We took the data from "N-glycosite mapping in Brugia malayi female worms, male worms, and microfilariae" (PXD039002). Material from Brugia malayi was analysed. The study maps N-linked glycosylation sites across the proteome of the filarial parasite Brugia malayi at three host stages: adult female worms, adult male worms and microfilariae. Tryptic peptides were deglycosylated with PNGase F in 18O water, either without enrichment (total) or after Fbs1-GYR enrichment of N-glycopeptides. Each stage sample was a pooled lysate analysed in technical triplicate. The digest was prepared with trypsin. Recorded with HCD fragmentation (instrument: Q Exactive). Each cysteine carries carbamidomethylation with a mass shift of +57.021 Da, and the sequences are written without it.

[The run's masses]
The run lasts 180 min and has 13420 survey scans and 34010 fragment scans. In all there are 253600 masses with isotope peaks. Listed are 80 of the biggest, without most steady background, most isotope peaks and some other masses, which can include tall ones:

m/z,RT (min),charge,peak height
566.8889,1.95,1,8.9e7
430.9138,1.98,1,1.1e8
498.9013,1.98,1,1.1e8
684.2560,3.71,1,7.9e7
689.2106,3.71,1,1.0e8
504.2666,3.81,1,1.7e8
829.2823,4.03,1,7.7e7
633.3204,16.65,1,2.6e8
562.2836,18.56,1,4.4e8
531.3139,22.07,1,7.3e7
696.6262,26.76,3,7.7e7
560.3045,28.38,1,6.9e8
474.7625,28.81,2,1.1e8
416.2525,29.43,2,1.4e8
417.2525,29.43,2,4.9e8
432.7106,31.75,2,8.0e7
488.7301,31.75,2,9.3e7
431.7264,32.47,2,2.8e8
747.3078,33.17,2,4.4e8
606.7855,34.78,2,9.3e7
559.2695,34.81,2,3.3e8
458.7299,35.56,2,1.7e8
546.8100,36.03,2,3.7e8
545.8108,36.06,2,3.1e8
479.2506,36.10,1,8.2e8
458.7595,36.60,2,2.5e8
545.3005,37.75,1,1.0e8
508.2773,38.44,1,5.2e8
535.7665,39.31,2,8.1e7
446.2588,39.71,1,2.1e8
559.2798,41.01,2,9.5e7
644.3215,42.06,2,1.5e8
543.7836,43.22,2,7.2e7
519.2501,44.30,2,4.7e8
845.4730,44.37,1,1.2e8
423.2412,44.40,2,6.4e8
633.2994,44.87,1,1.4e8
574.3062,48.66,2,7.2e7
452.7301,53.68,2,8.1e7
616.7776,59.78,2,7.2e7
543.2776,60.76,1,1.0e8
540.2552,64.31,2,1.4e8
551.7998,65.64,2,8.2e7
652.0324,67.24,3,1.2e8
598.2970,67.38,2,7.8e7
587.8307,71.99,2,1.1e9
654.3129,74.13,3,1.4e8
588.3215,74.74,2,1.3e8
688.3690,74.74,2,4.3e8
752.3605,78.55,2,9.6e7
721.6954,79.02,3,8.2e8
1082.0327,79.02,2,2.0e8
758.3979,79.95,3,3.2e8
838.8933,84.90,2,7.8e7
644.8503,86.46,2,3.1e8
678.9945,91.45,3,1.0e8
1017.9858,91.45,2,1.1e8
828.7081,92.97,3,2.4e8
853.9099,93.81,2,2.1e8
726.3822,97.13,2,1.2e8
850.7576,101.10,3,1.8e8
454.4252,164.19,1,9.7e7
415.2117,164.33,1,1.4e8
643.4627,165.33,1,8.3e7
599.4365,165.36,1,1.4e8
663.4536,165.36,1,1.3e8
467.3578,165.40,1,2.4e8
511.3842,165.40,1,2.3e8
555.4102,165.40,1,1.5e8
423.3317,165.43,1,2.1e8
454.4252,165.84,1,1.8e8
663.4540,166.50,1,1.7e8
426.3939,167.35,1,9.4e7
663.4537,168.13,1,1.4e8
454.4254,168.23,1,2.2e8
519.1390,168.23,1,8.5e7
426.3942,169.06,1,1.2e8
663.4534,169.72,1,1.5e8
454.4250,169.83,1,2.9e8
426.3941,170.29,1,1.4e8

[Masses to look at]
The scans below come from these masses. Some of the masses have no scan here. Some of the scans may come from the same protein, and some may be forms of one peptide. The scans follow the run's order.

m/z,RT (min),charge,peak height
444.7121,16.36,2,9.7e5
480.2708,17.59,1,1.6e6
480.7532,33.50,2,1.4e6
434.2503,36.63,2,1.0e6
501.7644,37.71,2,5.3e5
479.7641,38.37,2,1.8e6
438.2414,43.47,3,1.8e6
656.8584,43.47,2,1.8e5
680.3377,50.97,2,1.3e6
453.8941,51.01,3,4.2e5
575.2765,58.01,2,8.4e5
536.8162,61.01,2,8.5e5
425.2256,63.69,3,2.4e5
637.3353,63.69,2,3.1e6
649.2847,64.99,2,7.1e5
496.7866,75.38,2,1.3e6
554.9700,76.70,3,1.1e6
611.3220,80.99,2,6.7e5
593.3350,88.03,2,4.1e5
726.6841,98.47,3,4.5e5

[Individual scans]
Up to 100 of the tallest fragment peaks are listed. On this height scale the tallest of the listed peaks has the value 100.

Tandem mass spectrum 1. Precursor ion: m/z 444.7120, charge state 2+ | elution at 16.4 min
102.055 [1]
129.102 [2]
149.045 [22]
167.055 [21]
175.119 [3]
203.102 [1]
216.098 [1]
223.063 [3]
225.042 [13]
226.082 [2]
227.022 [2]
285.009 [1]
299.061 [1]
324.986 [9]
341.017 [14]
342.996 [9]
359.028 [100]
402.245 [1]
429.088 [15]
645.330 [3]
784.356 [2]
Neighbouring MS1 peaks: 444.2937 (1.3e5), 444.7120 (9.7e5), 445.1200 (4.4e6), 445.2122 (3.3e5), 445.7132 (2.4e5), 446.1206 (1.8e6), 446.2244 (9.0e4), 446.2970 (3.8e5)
Ion assignments: y1 +R at 175.119; y3 +NL at 402.245; y5 +NE at 645.330; b2-18 at 226.082; a2 at 216.098; imm. E at 102.055
Leading candidate: NENENLR - 90%
Source protein: TAR DNA-binding protein 43 N-terminal domain-containing protein (Bm9363, A0A4E9F1C6)

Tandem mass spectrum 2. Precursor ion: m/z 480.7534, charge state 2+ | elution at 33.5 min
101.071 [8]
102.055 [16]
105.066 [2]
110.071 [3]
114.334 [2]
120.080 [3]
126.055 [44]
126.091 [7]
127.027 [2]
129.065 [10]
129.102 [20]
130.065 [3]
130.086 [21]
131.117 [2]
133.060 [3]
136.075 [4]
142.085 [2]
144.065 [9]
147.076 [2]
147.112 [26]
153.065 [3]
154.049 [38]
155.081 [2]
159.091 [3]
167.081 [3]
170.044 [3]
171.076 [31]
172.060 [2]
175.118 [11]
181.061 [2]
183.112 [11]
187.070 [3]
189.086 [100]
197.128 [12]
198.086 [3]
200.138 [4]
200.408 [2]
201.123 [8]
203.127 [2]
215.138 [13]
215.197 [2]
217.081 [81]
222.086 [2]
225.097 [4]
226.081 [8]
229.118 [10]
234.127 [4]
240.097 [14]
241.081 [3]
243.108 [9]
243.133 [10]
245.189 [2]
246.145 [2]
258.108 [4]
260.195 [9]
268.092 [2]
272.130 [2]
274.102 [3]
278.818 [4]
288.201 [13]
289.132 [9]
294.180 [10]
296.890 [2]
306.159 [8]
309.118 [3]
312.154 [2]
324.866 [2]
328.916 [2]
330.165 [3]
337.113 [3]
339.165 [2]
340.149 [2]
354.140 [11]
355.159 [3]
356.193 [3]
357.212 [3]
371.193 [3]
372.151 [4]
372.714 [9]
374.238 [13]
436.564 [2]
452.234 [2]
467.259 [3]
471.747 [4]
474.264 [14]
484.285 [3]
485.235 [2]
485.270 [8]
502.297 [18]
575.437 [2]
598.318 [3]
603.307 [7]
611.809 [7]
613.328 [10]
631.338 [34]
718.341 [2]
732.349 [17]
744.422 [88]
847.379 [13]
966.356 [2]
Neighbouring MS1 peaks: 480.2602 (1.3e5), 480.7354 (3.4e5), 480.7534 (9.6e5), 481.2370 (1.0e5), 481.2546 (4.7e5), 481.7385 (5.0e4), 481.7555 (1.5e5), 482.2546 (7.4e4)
Ion assignments: y1 +K at 147.112; y2 +L at 260.195; y3 +N at 374.238; y4 +Q at 502.297; y5 +E at 631.338; y6 +L at 744.422; y6^2 at 372.714; b2 +SE at 217.081; b3 +L at 330.165; y1-18 at 129.102; y1-17 at 130.086; y3-17 at 357.212; y4-18 at 484.285; y4-17 at 485.270; y5-18 at 613.328; b3-18 at 312.154; a2 at 189.086; precursor-18^2 at 471.747; int(EL-28) at 215.138; int(EQ-18) at 240.097; int(QN) at 243.108; int(EL) at 243.133; int(EQ) at 258.108; int(EQN-18) at 354.140; int(QNL) at 356.193; int(LEQ) at 371.193; int(EQN) at 372.151; int(LEQN) at 485.235; imm. Q at 101.071; imm. E at 102.055
Leading candidate: SELEQNLK - 99%
Source protein: TAR DNA-binding protein 43 N-terminal domain-containing protein (Bm9363, A0A4E9F1C6)

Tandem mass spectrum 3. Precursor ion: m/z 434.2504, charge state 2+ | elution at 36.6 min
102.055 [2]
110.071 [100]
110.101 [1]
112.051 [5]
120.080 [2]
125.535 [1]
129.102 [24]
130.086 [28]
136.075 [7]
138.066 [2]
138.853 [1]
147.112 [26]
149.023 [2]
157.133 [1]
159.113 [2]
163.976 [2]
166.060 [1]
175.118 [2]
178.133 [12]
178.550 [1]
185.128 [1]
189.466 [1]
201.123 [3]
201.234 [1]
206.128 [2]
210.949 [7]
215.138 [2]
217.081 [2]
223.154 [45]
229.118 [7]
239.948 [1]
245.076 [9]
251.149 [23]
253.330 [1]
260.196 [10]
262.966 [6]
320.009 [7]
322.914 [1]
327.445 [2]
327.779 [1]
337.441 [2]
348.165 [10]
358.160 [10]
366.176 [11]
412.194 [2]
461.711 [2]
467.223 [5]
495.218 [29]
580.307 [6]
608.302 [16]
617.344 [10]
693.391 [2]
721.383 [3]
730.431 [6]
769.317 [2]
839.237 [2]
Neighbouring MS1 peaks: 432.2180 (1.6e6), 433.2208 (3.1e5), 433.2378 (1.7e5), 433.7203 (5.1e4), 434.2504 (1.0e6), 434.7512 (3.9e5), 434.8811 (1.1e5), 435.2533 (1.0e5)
Ion assignments: y1 +K at 147.112; y2 +I at 260.196; y5 +DEI at 617.344; y6 +I at 730.431; b2 +HI at 251.149; b3 +D at 366.176; b4 +E at 495.218; b5 +I at 608.302; b6 +I at 721.383; y1-18 at 129.102; y1-17 at 130.086; b3-18 at 348.165; a2 at 223.154; a4 at 467.223; a5 at 580.307; a6 at 693.391; int(ID-28) at 201.123; int(DE-28) at 217.081; int(ID) at 229.118; int(DE) at 245.076; int(IDE) at 358.160; imm. E at 102.055; imm. H at 110.071
Leading candidate: HIDEIIK - 99%
Source protein: TAR DNA-binding protein 43 N-terminal domain-containing protein (Bm9363, A0A4E9F1C6)

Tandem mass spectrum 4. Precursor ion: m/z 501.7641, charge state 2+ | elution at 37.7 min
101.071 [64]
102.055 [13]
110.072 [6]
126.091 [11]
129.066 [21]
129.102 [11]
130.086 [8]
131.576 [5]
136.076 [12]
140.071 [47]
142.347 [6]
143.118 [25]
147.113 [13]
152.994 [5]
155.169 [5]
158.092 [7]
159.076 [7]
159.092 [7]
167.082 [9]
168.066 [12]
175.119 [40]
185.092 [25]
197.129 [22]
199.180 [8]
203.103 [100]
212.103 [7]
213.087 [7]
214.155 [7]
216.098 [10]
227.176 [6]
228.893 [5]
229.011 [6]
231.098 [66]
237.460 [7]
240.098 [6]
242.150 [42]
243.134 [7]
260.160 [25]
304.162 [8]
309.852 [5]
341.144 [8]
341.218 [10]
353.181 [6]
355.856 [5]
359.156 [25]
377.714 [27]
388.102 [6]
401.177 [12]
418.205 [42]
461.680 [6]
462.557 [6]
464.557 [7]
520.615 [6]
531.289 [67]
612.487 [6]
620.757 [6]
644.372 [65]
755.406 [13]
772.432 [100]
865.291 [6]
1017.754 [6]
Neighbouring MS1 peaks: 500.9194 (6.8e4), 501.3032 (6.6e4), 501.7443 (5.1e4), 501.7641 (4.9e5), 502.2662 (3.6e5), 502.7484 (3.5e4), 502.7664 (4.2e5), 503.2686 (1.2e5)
Ion assignments: y1 +R at 175.119; y2 +E at 304.162; y3 +N at 418.205; y4 +L at 531.289; y5 +L at 644.372; y6 +Q at 772.432; b2 +TE at 231.098; b3 +Q at 359.156; y1-17 at 158.092; y3-17 at 401.177; y6-17 at 755.406; y6-18^2 at 377.714; b2-18 at 213.087; b3-18 at 341.144; a2 at 203.103; int(LL-28) at 199.180; int(QL-28) at 214.155; int(LL) at 227.176; int(QL) at 242.150; int(LLN) at 341.218; imm. Q at 101.071; imm. E at 102.055
Leading candidate: TEQLLNER - 99%
Source protein: TAR DNA-binding protein 43 N-terminal domain-containing protein (Bm9363, A0A4E9F1C6)

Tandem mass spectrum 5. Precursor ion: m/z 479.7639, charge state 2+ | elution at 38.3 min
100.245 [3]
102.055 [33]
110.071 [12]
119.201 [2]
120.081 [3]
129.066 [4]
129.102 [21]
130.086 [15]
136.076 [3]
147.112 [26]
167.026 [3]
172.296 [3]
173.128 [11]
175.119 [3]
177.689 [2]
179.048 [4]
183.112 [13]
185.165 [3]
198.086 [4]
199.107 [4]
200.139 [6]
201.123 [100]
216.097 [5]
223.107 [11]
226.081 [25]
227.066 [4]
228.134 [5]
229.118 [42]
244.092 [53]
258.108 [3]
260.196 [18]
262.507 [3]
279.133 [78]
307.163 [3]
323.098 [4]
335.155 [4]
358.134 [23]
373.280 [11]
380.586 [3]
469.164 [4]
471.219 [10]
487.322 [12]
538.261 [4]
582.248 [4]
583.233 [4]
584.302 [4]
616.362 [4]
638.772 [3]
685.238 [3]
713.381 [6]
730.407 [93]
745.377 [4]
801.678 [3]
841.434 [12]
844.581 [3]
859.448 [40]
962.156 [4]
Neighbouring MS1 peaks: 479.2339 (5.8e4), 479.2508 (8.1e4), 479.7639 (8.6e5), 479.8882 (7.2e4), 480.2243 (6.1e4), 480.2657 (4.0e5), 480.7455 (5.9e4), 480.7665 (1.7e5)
Ion assignments: y1 +K at 147.112; y2 +L at 260.196; y3 +L at 373.280; y4 +N at 487.322; y5 +E at 616.362; y6 +N at 730.407; y7 +E at 859.448; b2 +VE at 229.118; y1-18 at 129.102; y1-17 at 130.086; y6-17 at 713.381; y7-18 at 841.434; a2 at 201.123; int(NL-28) at 200.139; int(EN-28) at 216.097; int(EN-18) at 226.081; int(NL) at 228.134; int(EN) at 244.092; int(NEN) at 358.134; int(NENL) at 471.219; imm. E at 102.055
Leading candidate: VENENLLK - 99%
Source protein: TAR DNA-binding protein 43 N-terminal domain-containing protein (Bm9363, A0A4E9F1C6)

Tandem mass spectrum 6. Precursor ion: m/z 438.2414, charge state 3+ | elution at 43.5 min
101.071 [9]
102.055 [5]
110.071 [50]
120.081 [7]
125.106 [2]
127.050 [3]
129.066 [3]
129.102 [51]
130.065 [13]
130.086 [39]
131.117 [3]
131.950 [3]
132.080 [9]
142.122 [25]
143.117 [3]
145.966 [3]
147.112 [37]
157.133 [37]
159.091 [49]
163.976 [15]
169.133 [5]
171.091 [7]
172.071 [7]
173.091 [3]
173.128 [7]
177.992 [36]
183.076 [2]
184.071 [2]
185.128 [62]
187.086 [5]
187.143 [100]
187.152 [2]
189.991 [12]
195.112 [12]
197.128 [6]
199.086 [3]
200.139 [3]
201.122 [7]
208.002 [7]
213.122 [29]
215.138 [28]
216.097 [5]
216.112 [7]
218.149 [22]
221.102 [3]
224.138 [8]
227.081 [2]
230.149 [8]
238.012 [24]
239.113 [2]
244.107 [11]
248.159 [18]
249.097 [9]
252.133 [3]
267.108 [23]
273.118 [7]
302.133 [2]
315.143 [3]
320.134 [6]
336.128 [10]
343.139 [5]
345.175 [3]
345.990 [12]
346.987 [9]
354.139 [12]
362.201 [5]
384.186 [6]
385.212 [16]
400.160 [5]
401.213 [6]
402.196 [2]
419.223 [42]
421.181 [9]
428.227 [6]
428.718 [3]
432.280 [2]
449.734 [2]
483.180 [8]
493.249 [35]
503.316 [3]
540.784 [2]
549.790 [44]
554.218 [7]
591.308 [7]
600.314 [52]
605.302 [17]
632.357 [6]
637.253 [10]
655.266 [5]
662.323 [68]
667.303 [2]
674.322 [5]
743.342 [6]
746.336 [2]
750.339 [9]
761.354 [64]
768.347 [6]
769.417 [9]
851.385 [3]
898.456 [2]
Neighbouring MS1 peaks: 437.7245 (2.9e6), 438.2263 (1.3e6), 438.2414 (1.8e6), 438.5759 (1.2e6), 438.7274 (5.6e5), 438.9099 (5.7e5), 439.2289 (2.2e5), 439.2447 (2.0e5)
Ion assignments: y1 +K at 147.112; y2 +A at 218.149; y4 +TI at 432.280; y5 +A at 503.316; y6 +E at 632.357; y7 +H at 769.417; y7^2 at 385.212; y8 +E at 898.456; y8^2 at 449.734; y9^2 +S at 493.249; y10^2 +I at 549.790; y11^2 +T at 600.314; b2 +IT at 215.138; y1-18 at 129.102; y1-17 at 130.086; y2-18 at 200.139; y2-17 at 201.122; y10-18^2 at 540.784; y11-18^2 at 591.308; b2-18 at 197.128; a2 at 187.143; int(EAT) at 302.133; int(SEH-18) at 336.128; int(SEH) at 354.139; int(SEHE) at 483.180; imm. E at 102.055; imm. H at 110.071
Leading candidate: ITISEHEATIAK - 99%
Source protein: TAR DNA-binding protein 43 N-terminal domain-containing protein (Bm9363, A0A4E9F1C6)

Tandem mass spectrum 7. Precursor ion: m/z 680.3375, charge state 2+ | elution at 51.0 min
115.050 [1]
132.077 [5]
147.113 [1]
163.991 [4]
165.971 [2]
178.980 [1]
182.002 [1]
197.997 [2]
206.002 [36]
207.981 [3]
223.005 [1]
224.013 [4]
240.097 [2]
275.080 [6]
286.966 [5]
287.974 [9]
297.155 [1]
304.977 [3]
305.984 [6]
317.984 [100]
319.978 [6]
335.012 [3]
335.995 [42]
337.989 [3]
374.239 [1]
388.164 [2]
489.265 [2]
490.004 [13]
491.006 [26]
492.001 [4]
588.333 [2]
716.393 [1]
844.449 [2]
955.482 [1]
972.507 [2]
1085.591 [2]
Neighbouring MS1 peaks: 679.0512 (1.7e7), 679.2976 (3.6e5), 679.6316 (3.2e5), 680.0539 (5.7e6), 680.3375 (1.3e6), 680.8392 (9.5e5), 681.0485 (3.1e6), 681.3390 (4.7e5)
Ion assignments: y1 +K at 147.113; y3 +NL at 374.239; y4 +D at 489.265; y5 +V at 588.333; y6 +Q at 716.393; y7 +Q at 844.449; y8 +Q at 972.507; y9 +L at 1085.591; b2 +NC at 275.080; b3 +L at 388.164; y8-17 at 955.482
Leading candidate: NCLQQQVDNLK - 90%
Source protein: TAR DNA-binding protein 43 N-terminal domain-containing protein (Bm9363, A0A4E9F1C6)

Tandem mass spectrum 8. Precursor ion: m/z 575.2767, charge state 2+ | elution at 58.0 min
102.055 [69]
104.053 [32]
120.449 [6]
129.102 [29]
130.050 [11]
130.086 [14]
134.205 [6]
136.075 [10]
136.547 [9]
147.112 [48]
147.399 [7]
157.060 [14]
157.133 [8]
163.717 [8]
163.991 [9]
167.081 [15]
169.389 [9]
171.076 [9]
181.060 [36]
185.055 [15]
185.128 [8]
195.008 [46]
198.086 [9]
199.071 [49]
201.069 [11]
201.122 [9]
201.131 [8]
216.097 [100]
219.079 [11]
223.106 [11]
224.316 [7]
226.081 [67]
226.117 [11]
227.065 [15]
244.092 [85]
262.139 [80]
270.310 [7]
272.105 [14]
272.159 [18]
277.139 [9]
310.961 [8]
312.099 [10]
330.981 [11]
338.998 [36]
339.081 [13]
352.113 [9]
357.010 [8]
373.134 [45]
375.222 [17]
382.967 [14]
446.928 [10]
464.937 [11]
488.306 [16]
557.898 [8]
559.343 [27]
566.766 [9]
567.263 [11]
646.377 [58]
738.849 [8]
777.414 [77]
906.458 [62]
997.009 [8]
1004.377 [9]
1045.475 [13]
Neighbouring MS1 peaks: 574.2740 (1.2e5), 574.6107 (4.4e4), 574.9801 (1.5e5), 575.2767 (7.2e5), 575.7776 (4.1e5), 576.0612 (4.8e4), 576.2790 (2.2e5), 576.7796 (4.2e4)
Ion assignments: y1 +K at 147.112; y2 +D at 262.139; y3 +L at 375.222; y4 +L at 488.306; y5 +A at 559.343; y6 +S at 646.377; y7 +M at 777.414; y8 +E at 906.458; b2 +NE at 244.092; b3 +E at 373.134; y1-18 at 129.102; y1-17 at 130.086; b2-18 at 226.081; b2-17 at 227.065; a2 at 216.097; precursor-17^2 at 566.766; int(AL-28) at 157.133; int(AL) at 185.128; int(MS-18) at 201.069; int(MS) at 219.079; int(SAL) at 272.159; imm. E at 102.055; imm. M at 104.053; precursor-17^2 isotope at 567.263
Leading candidate: NEEMSALLDK - 99%
Source protein: TAR DNA-binding protein 43 N-terminal domain-containing protein (Bm9363, A0A4E9F1C6)

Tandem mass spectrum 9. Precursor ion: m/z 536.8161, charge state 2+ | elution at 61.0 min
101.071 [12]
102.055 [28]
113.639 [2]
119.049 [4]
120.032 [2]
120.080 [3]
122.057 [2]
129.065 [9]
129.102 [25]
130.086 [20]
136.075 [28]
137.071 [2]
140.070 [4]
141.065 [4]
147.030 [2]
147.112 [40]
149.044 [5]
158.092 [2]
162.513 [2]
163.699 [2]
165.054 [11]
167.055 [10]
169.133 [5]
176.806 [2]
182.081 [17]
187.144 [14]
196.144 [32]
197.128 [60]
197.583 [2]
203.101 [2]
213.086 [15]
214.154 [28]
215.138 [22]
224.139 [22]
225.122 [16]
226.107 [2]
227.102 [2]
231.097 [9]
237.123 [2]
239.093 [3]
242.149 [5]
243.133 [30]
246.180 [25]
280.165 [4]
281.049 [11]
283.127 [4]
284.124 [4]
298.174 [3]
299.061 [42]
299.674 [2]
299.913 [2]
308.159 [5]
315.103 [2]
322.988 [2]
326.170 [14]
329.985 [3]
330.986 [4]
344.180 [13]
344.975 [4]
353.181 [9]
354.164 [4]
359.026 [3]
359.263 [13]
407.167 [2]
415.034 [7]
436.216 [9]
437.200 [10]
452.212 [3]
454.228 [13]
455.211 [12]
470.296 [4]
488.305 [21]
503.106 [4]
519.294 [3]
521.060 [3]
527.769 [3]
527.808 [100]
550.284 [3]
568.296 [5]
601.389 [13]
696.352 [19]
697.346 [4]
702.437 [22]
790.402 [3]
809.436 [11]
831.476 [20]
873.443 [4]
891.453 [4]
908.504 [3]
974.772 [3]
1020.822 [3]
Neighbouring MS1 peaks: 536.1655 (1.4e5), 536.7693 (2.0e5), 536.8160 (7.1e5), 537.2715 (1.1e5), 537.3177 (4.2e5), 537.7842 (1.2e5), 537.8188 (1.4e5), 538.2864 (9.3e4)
Ion assignments: y1 +K at 147.112; y2 +V at 246.180; y3 +I at 359.263; y4 +E at 488.305; y5 +I at 601.389; y6 +T at 702.437; y7 +E at 831.476; b2 +QL at 242.149; y1-18 at 129.102; y1-17 at 130.086; y4-18 at 470.296; b2-18 at 224.139; b2-17 at 225.122; b3-18 at 353.181; b3-17 at 354.164; b4-18 at 454.228; b4-17 at 455.211; b5-17 at 568.296; b6-18 at 696.352; b7-18 at 809.436; b8-18 at 908.504; a1 at 101.071; a2 at 214.154; precursor-18^2 at 527.808; int(TI-28) at 187.144; int(TI-18) at 197.128; int(ET-28) at 203.101; int(ET-18) at 213.086; int(TI) at 215.138; int(ET) at 231.097; int(LE) at 243.133; int(LET-18) at 326.170; int(LET) at 344.180; imm. E at 102.055
Leading candidate: QLETIEIVK - 99%
Source protein: TAR DNA-binding protein 43 N-terminal domain-containing protein (Bm9363, A0A4E9F1C6)

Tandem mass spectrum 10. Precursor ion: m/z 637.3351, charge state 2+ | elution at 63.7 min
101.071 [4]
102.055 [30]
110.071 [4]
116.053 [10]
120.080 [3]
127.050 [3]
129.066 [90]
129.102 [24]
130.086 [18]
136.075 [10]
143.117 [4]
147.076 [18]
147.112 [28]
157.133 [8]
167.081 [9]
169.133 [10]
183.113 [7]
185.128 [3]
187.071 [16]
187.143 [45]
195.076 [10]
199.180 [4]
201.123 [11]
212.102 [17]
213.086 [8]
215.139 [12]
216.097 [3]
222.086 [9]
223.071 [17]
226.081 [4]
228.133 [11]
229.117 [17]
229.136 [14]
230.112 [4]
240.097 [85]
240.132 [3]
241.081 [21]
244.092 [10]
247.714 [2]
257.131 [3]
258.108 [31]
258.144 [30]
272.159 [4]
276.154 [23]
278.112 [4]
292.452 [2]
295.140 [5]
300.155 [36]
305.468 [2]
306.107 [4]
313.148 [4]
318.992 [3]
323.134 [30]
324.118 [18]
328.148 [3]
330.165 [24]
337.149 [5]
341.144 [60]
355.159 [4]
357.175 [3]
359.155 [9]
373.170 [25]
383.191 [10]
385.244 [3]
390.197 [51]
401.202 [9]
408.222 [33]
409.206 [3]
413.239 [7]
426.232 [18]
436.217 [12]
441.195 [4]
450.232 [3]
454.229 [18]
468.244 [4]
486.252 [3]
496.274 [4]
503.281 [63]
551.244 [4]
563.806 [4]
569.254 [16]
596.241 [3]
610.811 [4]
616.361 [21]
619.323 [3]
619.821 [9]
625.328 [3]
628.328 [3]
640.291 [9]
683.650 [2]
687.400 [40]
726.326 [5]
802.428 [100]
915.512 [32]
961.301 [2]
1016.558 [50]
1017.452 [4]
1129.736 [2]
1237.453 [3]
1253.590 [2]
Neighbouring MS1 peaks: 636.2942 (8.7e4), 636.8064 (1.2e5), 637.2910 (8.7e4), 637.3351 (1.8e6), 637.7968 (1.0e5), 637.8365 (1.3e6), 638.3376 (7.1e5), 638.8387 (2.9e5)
Ion assignments: y1 +K at 147.112; y2 +E at 276.154; y3 +N at 390.197; y4 +I at 503.281; y5 +I at 616.361; y6 +A at 687.400; y7 +D at 802.428; y8 +I at 915.512; y9 +T at 1016.558; b2 +EQ at 258.108; b3 +T at 359.155; y1-18 at 129.102; y1-17 at 130.086; y2-18 at 258.144; y3-17 at 373.170; y4-17 at 486.252; y10-18^2 at 563.806; b2-18 at 240.097; b2-17 at 241.081; b3-18 at 341.144; b4-18 at 454.229; b5-18 at 569.254; b6-18 at 640.291; a1 at 102.055; a2 at 230.112; precursor-18^2 at 628.328; int(AI-28) at 157.133; int(AI) at 185.128; int(DA) at 187.071; int(TI-28) at 187.143; int(ID-28) at 201.123; int(TI) at 215.139; int(NE-28) at 216.097; int(NE-18) at 226.081; int(IN) at 228.133; int(ID) at 229.117; int(NE) at 244.092; int(IDA) at 300.155; int(TID) at 330.165; int(INE) at 357.175; int(TIDA) at 401.202; int(IDAI) at 413.239; imm. Q at 101.071
Leading candidate: EQTIDAIINEK - 99%
Source protein: TAR DNA-binding protein 43 N-terminal domain-containing protein (Bm9363, A0A4E9F1C6)

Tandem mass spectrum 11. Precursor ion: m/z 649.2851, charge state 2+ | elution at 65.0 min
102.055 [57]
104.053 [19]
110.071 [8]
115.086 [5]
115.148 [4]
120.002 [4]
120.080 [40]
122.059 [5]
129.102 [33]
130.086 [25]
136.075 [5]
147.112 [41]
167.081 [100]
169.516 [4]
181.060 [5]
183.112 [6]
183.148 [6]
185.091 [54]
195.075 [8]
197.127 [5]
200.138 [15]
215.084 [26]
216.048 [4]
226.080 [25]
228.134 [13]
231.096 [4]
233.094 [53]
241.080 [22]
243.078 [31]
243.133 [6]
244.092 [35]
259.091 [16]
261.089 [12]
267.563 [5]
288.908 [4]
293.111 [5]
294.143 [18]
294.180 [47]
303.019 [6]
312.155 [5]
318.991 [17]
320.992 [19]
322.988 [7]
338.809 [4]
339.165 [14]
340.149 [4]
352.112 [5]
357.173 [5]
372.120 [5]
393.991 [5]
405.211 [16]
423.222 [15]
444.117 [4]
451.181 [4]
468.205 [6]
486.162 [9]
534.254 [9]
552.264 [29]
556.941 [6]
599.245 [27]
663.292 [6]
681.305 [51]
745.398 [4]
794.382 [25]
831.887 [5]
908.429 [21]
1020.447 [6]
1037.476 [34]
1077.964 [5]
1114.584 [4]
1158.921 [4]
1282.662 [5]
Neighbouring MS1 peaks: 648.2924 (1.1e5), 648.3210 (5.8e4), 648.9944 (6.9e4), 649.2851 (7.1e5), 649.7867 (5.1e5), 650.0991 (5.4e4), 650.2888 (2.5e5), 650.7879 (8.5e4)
Ion assignments: y1 +K at 147.112; y2 +F at 294.180; y3 +E at 423.222; y4 +E at 552.264; y5 +E at 681.305; y6 +L at 794.382; y7 +N at 908.429; y8 +E at 1037.476; b2 +EM at 261.089; y1-18 at 129.102; y1-17 at 130.086; y3-18 at 405.211; y4-18 at 534.254; y5-18 at 663.292; y8-17 at 1020.447; b2-18 at 243.078; b3-18 at 372.120; b4-18 at 486.162; b5-18 at 599.245; a1 at 102.055; a2 at 233.094; int(NL-28) at 200.138; int(EN-18) at 226.080; int(NL) at 228.134; int(EE-28) at 231.096; int(EE-18) at 241.080; int(LE) at 243.133; int(EN) at 244.092; int(EE) at 259.091; int(ENL-18) at 339.165; int(ENL) at 357.173; imm. M at 104.053; imm. F at 120.080
Leading candidate: EMENLEEEFK - 99%
Source protein: TAR DNA-binding protein 43 N-terminal domain-containing protein (Bm9363, A0A4E9F1C6)

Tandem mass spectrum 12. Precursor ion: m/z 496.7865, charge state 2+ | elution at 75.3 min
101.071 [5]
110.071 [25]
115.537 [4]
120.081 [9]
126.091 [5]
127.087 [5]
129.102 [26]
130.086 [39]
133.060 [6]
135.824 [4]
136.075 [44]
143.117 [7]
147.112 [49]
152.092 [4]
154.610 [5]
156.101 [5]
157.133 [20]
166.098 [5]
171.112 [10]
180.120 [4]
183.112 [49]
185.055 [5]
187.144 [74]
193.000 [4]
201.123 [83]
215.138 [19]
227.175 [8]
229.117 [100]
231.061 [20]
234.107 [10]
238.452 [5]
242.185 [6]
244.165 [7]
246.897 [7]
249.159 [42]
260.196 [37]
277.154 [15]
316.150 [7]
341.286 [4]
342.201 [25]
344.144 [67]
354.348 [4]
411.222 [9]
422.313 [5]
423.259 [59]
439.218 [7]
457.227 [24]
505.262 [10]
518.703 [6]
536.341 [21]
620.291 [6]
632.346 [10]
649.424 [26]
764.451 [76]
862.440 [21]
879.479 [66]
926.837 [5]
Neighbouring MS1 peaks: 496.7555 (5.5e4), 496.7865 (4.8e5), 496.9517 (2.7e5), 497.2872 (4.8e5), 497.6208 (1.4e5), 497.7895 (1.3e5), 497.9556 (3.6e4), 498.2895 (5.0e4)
Ion assignments: y1 +K at 147.112; y2 +L at 260.196; y3 +Y at 423.259; y4 +I at 536.341; y5 +L at 649.424; y6 +D at 764.451; y7 +D at 879.479; b2 +LD at 229.117; b3 +D at 344.144; b4 +L at 457.227; y1-18 at 129.102; y1-17 at 130.086; y2-18 at 242.185; b4-18 at 439.218; a2 at 201.123; a3 at 316.150; int(LI) at 227.175; int(DD) at 231.061; int(IY-28) at 249.159; int(IY) at 277.154; int(DLI) at 342.201; int(DLIY) at 505.262; imm. Y at 136.075
Leading candidate: LDDLIYLK - 99%
Source protein: TAR DNA-binding protein 43 N-terminal domain-containing protein (Bm9363, A0A4E9F1C6)

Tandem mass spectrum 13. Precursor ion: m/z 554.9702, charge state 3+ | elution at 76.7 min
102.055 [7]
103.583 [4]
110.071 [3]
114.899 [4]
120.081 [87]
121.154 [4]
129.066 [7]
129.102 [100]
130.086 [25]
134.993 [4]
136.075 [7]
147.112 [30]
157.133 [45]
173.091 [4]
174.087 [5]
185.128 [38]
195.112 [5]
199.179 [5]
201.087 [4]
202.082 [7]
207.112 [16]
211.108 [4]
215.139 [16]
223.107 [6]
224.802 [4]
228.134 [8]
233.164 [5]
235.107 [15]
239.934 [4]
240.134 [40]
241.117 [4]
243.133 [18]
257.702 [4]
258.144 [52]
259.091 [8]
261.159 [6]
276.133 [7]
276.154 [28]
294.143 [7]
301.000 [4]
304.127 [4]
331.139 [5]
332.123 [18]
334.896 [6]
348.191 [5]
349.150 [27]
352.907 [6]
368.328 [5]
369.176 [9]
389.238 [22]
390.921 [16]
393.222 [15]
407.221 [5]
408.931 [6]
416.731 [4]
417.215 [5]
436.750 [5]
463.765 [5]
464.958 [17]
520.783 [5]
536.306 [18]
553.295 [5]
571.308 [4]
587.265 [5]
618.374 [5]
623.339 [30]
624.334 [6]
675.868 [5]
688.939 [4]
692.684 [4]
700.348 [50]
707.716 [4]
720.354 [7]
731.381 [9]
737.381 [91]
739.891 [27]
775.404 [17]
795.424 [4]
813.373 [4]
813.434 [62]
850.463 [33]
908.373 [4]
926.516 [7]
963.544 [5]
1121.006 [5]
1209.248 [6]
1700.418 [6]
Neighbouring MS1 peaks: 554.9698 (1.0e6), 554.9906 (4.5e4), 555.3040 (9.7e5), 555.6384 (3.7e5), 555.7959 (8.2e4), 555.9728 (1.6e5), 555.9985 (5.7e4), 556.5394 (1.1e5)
Ion assignments: y1 +K at 147.112; y2 +E at 276.154; y3 +L at 389.238; y4 +F at 536.306; y5 +S at 623.339; y6 +N at 737.381; y7 +L at 850.463; y8 +I at 963.544; y12^2 at 739.891; y13^2 +A at 775.404; b2 +LA at 185.128; b5 +EKE at 571.308; b6 +E at 700.348; b7 +I at 813.434; b7^2 at 407.221; b8 +L at 926.516; b8^2 at 463.765; b9^2 +N at 520.783; y1-18 at 129.102; y1-17 at 130.086; y2-18 at 258.144; y6-17 at 720.354; y7-18^2 at 416.731; y12-17^2 at 731.381; b5-18 at 553.295; b7-18 at 795.424; a2 at 157.133; int(AE-28) at 173.091; int(NS-28) at 174.087; int(AE) at 201.087; int(NS) at 202.082; int(SF-28) at 207.112; int(EI-28) at 215.139; int(LN) at 228.134; int(FL-28) at 233.164; int(SF) at 235.107; int(EI) at 243.133; int(EE) at 259.091; int(FL) at 261.159; int(NSF-18) at 331.139; int(SFL) at 348.191; int(NSF) at 349.150; imm. E at 102.055; imm. F at 120.081
Leading candidate: LAEKEEILNSFLEK - 99%
Source protein: TAR DNA-binding protein 43 N-terminal domain-containing protein (Bm9363, A0A4E9F1C6)

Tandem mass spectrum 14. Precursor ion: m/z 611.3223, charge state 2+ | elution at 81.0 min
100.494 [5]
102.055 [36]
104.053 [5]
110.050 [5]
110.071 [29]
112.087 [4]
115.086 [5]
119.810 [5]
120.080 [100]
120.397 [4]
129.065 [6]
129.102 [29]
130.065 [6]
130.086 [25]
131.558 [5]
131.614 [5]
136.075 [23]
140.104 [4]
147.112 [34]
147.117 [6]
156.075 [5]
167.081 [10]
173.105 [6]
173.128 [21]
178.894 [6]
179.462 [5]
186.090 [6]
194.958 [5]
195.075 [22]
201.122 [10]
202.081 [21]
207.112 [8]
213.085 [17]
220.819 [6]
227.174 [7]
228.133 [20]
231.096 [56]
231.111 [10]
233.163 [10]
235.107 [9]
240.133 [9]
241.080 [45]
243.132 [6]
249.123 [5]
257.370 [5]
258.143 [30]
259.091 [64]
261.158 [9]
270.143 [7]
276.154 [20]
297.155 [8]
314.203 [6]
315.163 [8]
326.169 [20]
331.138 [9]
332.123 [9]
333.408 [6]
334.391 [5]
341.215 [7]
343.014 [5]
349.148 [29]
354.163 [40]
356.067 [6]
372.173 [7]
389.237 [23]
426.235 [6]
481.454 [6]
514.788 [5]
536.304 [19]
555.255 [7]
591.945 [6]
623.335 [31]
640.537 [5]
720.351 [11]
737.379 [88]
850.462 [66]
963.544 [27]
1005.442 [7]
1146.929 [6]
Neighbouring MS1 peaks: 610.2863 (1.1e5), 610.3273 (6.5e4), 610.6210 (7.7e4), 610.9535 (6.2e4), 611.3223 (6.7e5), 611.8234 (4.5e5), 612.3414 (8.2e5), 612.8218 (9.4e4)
Against scan 13, the neutral mass is about 441.26 Da lighter. The peaks in common include that scan's y1, y2, y3, y4, y5, y6, y7 and y8. Shifted by that mass: scan 13's b6 to 259.091 (b2 here), b7 to 372.173 (b3 here).
Ion assignments: y1 +K at 147.112; y2 +E at 276.154; y3 +L at 389.237; y4 +F at 536.304; y5 +S at 623.335; y6 +N at 737.379; y7 +L at 850.462; y8 +I at 963.544; b2 +EE at 259.091; b3 +I at 372.173; y1-18 at 129.102; y1-17 at 130.086; y2-18 at 258.143; y6-17 at 720.351; b2-18 at 241.080; b3-18 at 354.163; a1 at 102.055; a2 at 231.096; int(NS) at 202.081; int(SF-28) at 207.112; int(IL) at 227.174; int(LN) at 228.133; int(FL-28) at 233.163; int(SF) at 235.107; int(EI) at 243.132; int(FL) at 261.158; int(LNS-18) at 297.155; int(LNS) at 315.163; int(NSF-18) at 331.138; int(ILN) at 341.215; int(NSF) at 349.148; imm. F at 120.080
Leading candidate: EEILNSFLEK - 99%
Source protein: TAR DNA-binding protein 43 N-terminal domain-containing protein (Bm9363, A0A4E9F1C6)

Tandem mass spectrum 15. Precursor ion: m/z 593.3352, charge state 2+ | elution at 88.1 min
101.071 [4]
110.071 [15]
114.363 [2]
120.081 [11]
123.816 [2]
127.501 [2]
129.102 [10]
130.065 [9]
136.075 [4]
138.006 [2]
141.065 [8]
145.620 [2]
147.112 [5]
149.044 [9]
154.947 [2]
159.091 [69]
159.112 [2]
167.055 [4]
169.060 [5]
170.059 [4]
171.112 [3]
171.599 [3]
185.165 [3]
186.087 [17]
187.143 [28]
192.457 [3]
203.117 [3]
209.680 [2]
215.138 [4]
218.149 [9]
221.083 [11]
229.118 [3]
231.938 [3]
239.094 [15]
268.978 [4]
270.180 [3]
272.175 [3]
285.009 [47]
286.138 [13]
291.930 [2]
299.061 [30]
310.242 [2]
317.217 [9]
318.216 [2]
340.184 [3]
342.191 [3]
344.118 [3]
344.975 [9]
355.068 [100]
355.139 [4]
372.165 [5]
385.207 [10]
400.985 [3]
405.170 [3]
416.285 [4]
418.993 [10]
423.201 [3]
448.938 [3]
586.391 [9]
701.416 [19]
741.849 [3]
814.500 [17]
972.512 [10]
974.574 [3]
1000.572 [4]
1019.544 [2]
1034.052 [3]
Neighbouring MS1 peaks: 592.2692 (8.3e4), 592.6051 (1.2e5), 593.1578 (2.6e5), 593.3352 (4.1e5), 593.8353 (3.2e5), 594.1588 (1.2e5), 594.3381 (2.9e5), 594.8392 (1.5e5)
Ion assignments: y1 +K at 147.112; y2 +A at 218.149; y3 +V at 317.217; y4 +V at 416.285; y6 +GI at 586.391; y7 +D at 701.416; y8 +L at 814.500; y9 +W at 1000.572; b2 +AN at 186.087; b3 +W at 372.165; y1-18 at 129.102; b2-17 at 169.060; b3-17 at 355.139; int(GIV) at 270.180; int(LDG) at 286.138; int(DGIV) at 385.207; imm. W at 159.091
Leading candidate: ANWLDGIVVAK - 99%
Source protein: TAR DNA-binding protein 43 N-terminal domain-containing protein (Bm9363, A0A4E9F1C6)

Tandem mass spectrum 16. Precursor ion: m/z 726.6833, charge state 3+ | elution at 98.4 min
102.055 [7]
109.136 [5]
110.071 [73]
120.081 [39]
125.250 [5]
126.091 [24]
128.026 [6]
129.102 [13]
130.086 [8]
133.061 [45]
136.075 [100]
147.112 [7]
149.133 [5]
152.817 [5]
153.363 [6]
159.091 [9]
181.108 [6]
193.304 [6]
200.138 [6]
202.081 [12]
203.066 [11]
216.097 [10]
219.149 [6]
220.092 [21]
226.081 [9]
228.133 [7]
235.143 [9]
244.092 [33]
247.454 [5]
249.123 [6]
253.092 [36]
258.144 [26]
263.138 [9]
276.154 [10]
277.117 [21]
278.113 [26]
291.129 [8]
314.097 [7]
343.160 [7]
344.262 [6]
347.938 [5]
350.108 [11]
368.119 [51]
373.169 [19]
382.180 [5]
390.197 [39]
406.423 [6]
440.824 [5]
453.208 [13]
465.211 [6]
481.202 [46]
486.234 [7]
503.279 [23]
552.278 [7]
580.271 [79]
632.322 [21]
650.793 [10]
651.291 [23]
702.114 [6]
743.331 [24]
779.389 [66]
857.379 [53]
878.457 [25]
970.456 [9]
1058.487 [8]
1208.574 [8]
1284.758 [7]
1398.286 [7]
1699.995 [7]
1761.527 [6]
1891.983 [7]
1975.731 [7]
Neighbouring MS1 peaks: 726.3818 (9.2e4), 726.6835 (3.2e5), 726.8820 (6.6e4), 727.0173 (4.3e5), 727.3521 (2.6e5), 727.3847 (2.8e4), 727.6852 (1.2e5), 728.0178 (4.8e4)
Ion assignments: y1 +K at 147.112; y2 +E at 276.154; y3 +N at 390.197; y4 +L at 503.279; y5 +E at 632.322; y6 +F at 779.389; y7 +V at 878.457; y10 +SNE at 1208.574; b2 +HD at 253.092; b3 +D at 368.119; b4 +I at 481.202; b5 +V at 580.271; b6 +Y at 743.331; b7 +N at 857.379; b8 +L at 970.456; b11^2 +SNE at 650.793; y1-18 at 129.102; y1-17 at 130.086; y2-18 at 258.144; y3-17 at 373.169; b3-18 at 350.108; a4 at 453.208; a5 at 552.278; int(NL-28) at 200.138; int(SN) at 202.081; int(NE-28) at 216.097; int(NE-18) at 226.081; int(NL) at 228.133; int(VY-28) at 235.143; int(NE) at 244.092; int(FE-28) at 249.123; int(VY) at 263.138; int(FE) at 277.117; int(YN) at 278.113; int(NEV) at 343.160; imm. E at 102.055; imm. H at 110.071; imm. F at 120.081; imm. Y at 136.075
Leading candidate: HDDIVYNLSNEVFELNEK - 99%
Source protein: TAR DNA-binding protein 43 N-terminal domain-containing protein (Bm9363, A0A4E9F1C6)

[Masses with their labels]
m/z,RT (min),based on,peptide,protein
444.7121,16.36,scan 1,NENENLR,TAR DNA-binding protein 43 N-terminal domain-containing protein (A0A4E9F1C6)
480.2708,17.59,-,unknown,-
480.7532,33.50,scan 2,SELEQNLK,TAR DNA-binding protein 43 N-terminal domain-containing protein (A0A4E9F1C6)
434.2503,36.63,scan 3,HIDEIIK,TAR DNA-binding protein 43 N-terminal domain-containing protein (A0A4E9F1C6)
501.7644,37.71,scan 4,TEQLLNER,TAR DNA-binding protein 43 N-terminal domain-containing protein (A0A4E9F1C6)
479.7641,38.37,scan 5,VENENLLK,TAR DNA-binding protein 43 N-terminal domain-containing protein (A0A4E9F1C6)
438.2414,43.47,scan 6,ITISEHEATIAK,TAR DNA-binding protein 43 N-terminal domain-containing protein (A0A4E9F1C6)
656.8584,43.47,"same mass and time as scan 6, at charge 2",ITISEHEATIAK,TAR DNA-binding protein 43 N-terminal domain-containing protein (A0A4E9F1C6)
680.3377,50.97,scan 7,NCLQQQVDNLK,TAR DNA-binding protein 43 N-terminal domain-containing protein (A0A4E9F1C6)
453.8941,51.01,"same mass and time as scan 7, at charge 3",NCLQQQVDNLK,TAR DNA-binding protein 43 N-terminal domain-containing protein (A0A4E9F1C6)
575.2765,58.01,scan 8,NEEMSALLDK,TAR DNA-binding protein 43 N-terminal domain-containing protein (A0A4E9F1C6)
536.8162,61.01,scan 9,QLETIEIVK,TAR DNA-binding protein 43 N-terminal domain-containing protein (A0A4E9F1C6)
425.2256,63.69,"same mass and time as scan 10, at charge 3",EQTIDAIINEK,TAR DNA-binding protein 43 N-terminal domain-containing protein (A0A4E9F1C6)
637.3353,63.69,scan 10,EQTIDAIINEK,TAR DNA-binding protein 43 N-terminal domain-containing protein (A0A4E9F1C6)
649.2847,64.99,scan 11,EMENLEEEFK,TAR DNA-binding protein 43 N-terminal domain-containing protein (A0A4E9F1C6)
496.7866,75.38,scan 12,LDDLIYLK,TAR DNA-binding protein 43 N-terminal domain-containing protein (A0A4E9F1C6)
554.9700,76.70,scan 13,LAEKEEILNSFLEK,TAR DNA-binding protein 43 N-terminal domain-containing protein (A0A4E9F1C6)
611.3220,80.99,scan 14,EEILNSFLEK,TAR DNA-binding protein 43 N-terminal domain-containing protein (A0A4E9F1C6)
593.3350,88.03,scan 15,ANWLDGIVVAK,TAR DNA-binding protein 43 N-terminal domain-containing protein (A0A4E9F1C6)
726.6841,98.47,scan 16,HDDIVYNLSNEVFELNEK,TAR DNA-binding protein 43 N-terminal domain-containing protein (A0A4E9F1C6)

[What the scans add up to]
- Scans 1, 2, 3, 4, 5, 6, 7, 8, 9, 10, 11, 12, 13, 14, 15 and 16: 16 peptides of TAR DNA-binding protein 43 N-terminal domain-containing protein (Bm9363, A0A4E9F1C6). These scans cover residues 1045-1059, 1097-1107, 1154-1160, 1190-1203, 1271-1282, 1336-1353, 1387-1396, 1445-1452, 1586-1593, 1619-1627, 1649-1656, 1662-1671, 1673-1683 and 1691-1701 of its 2219 residues.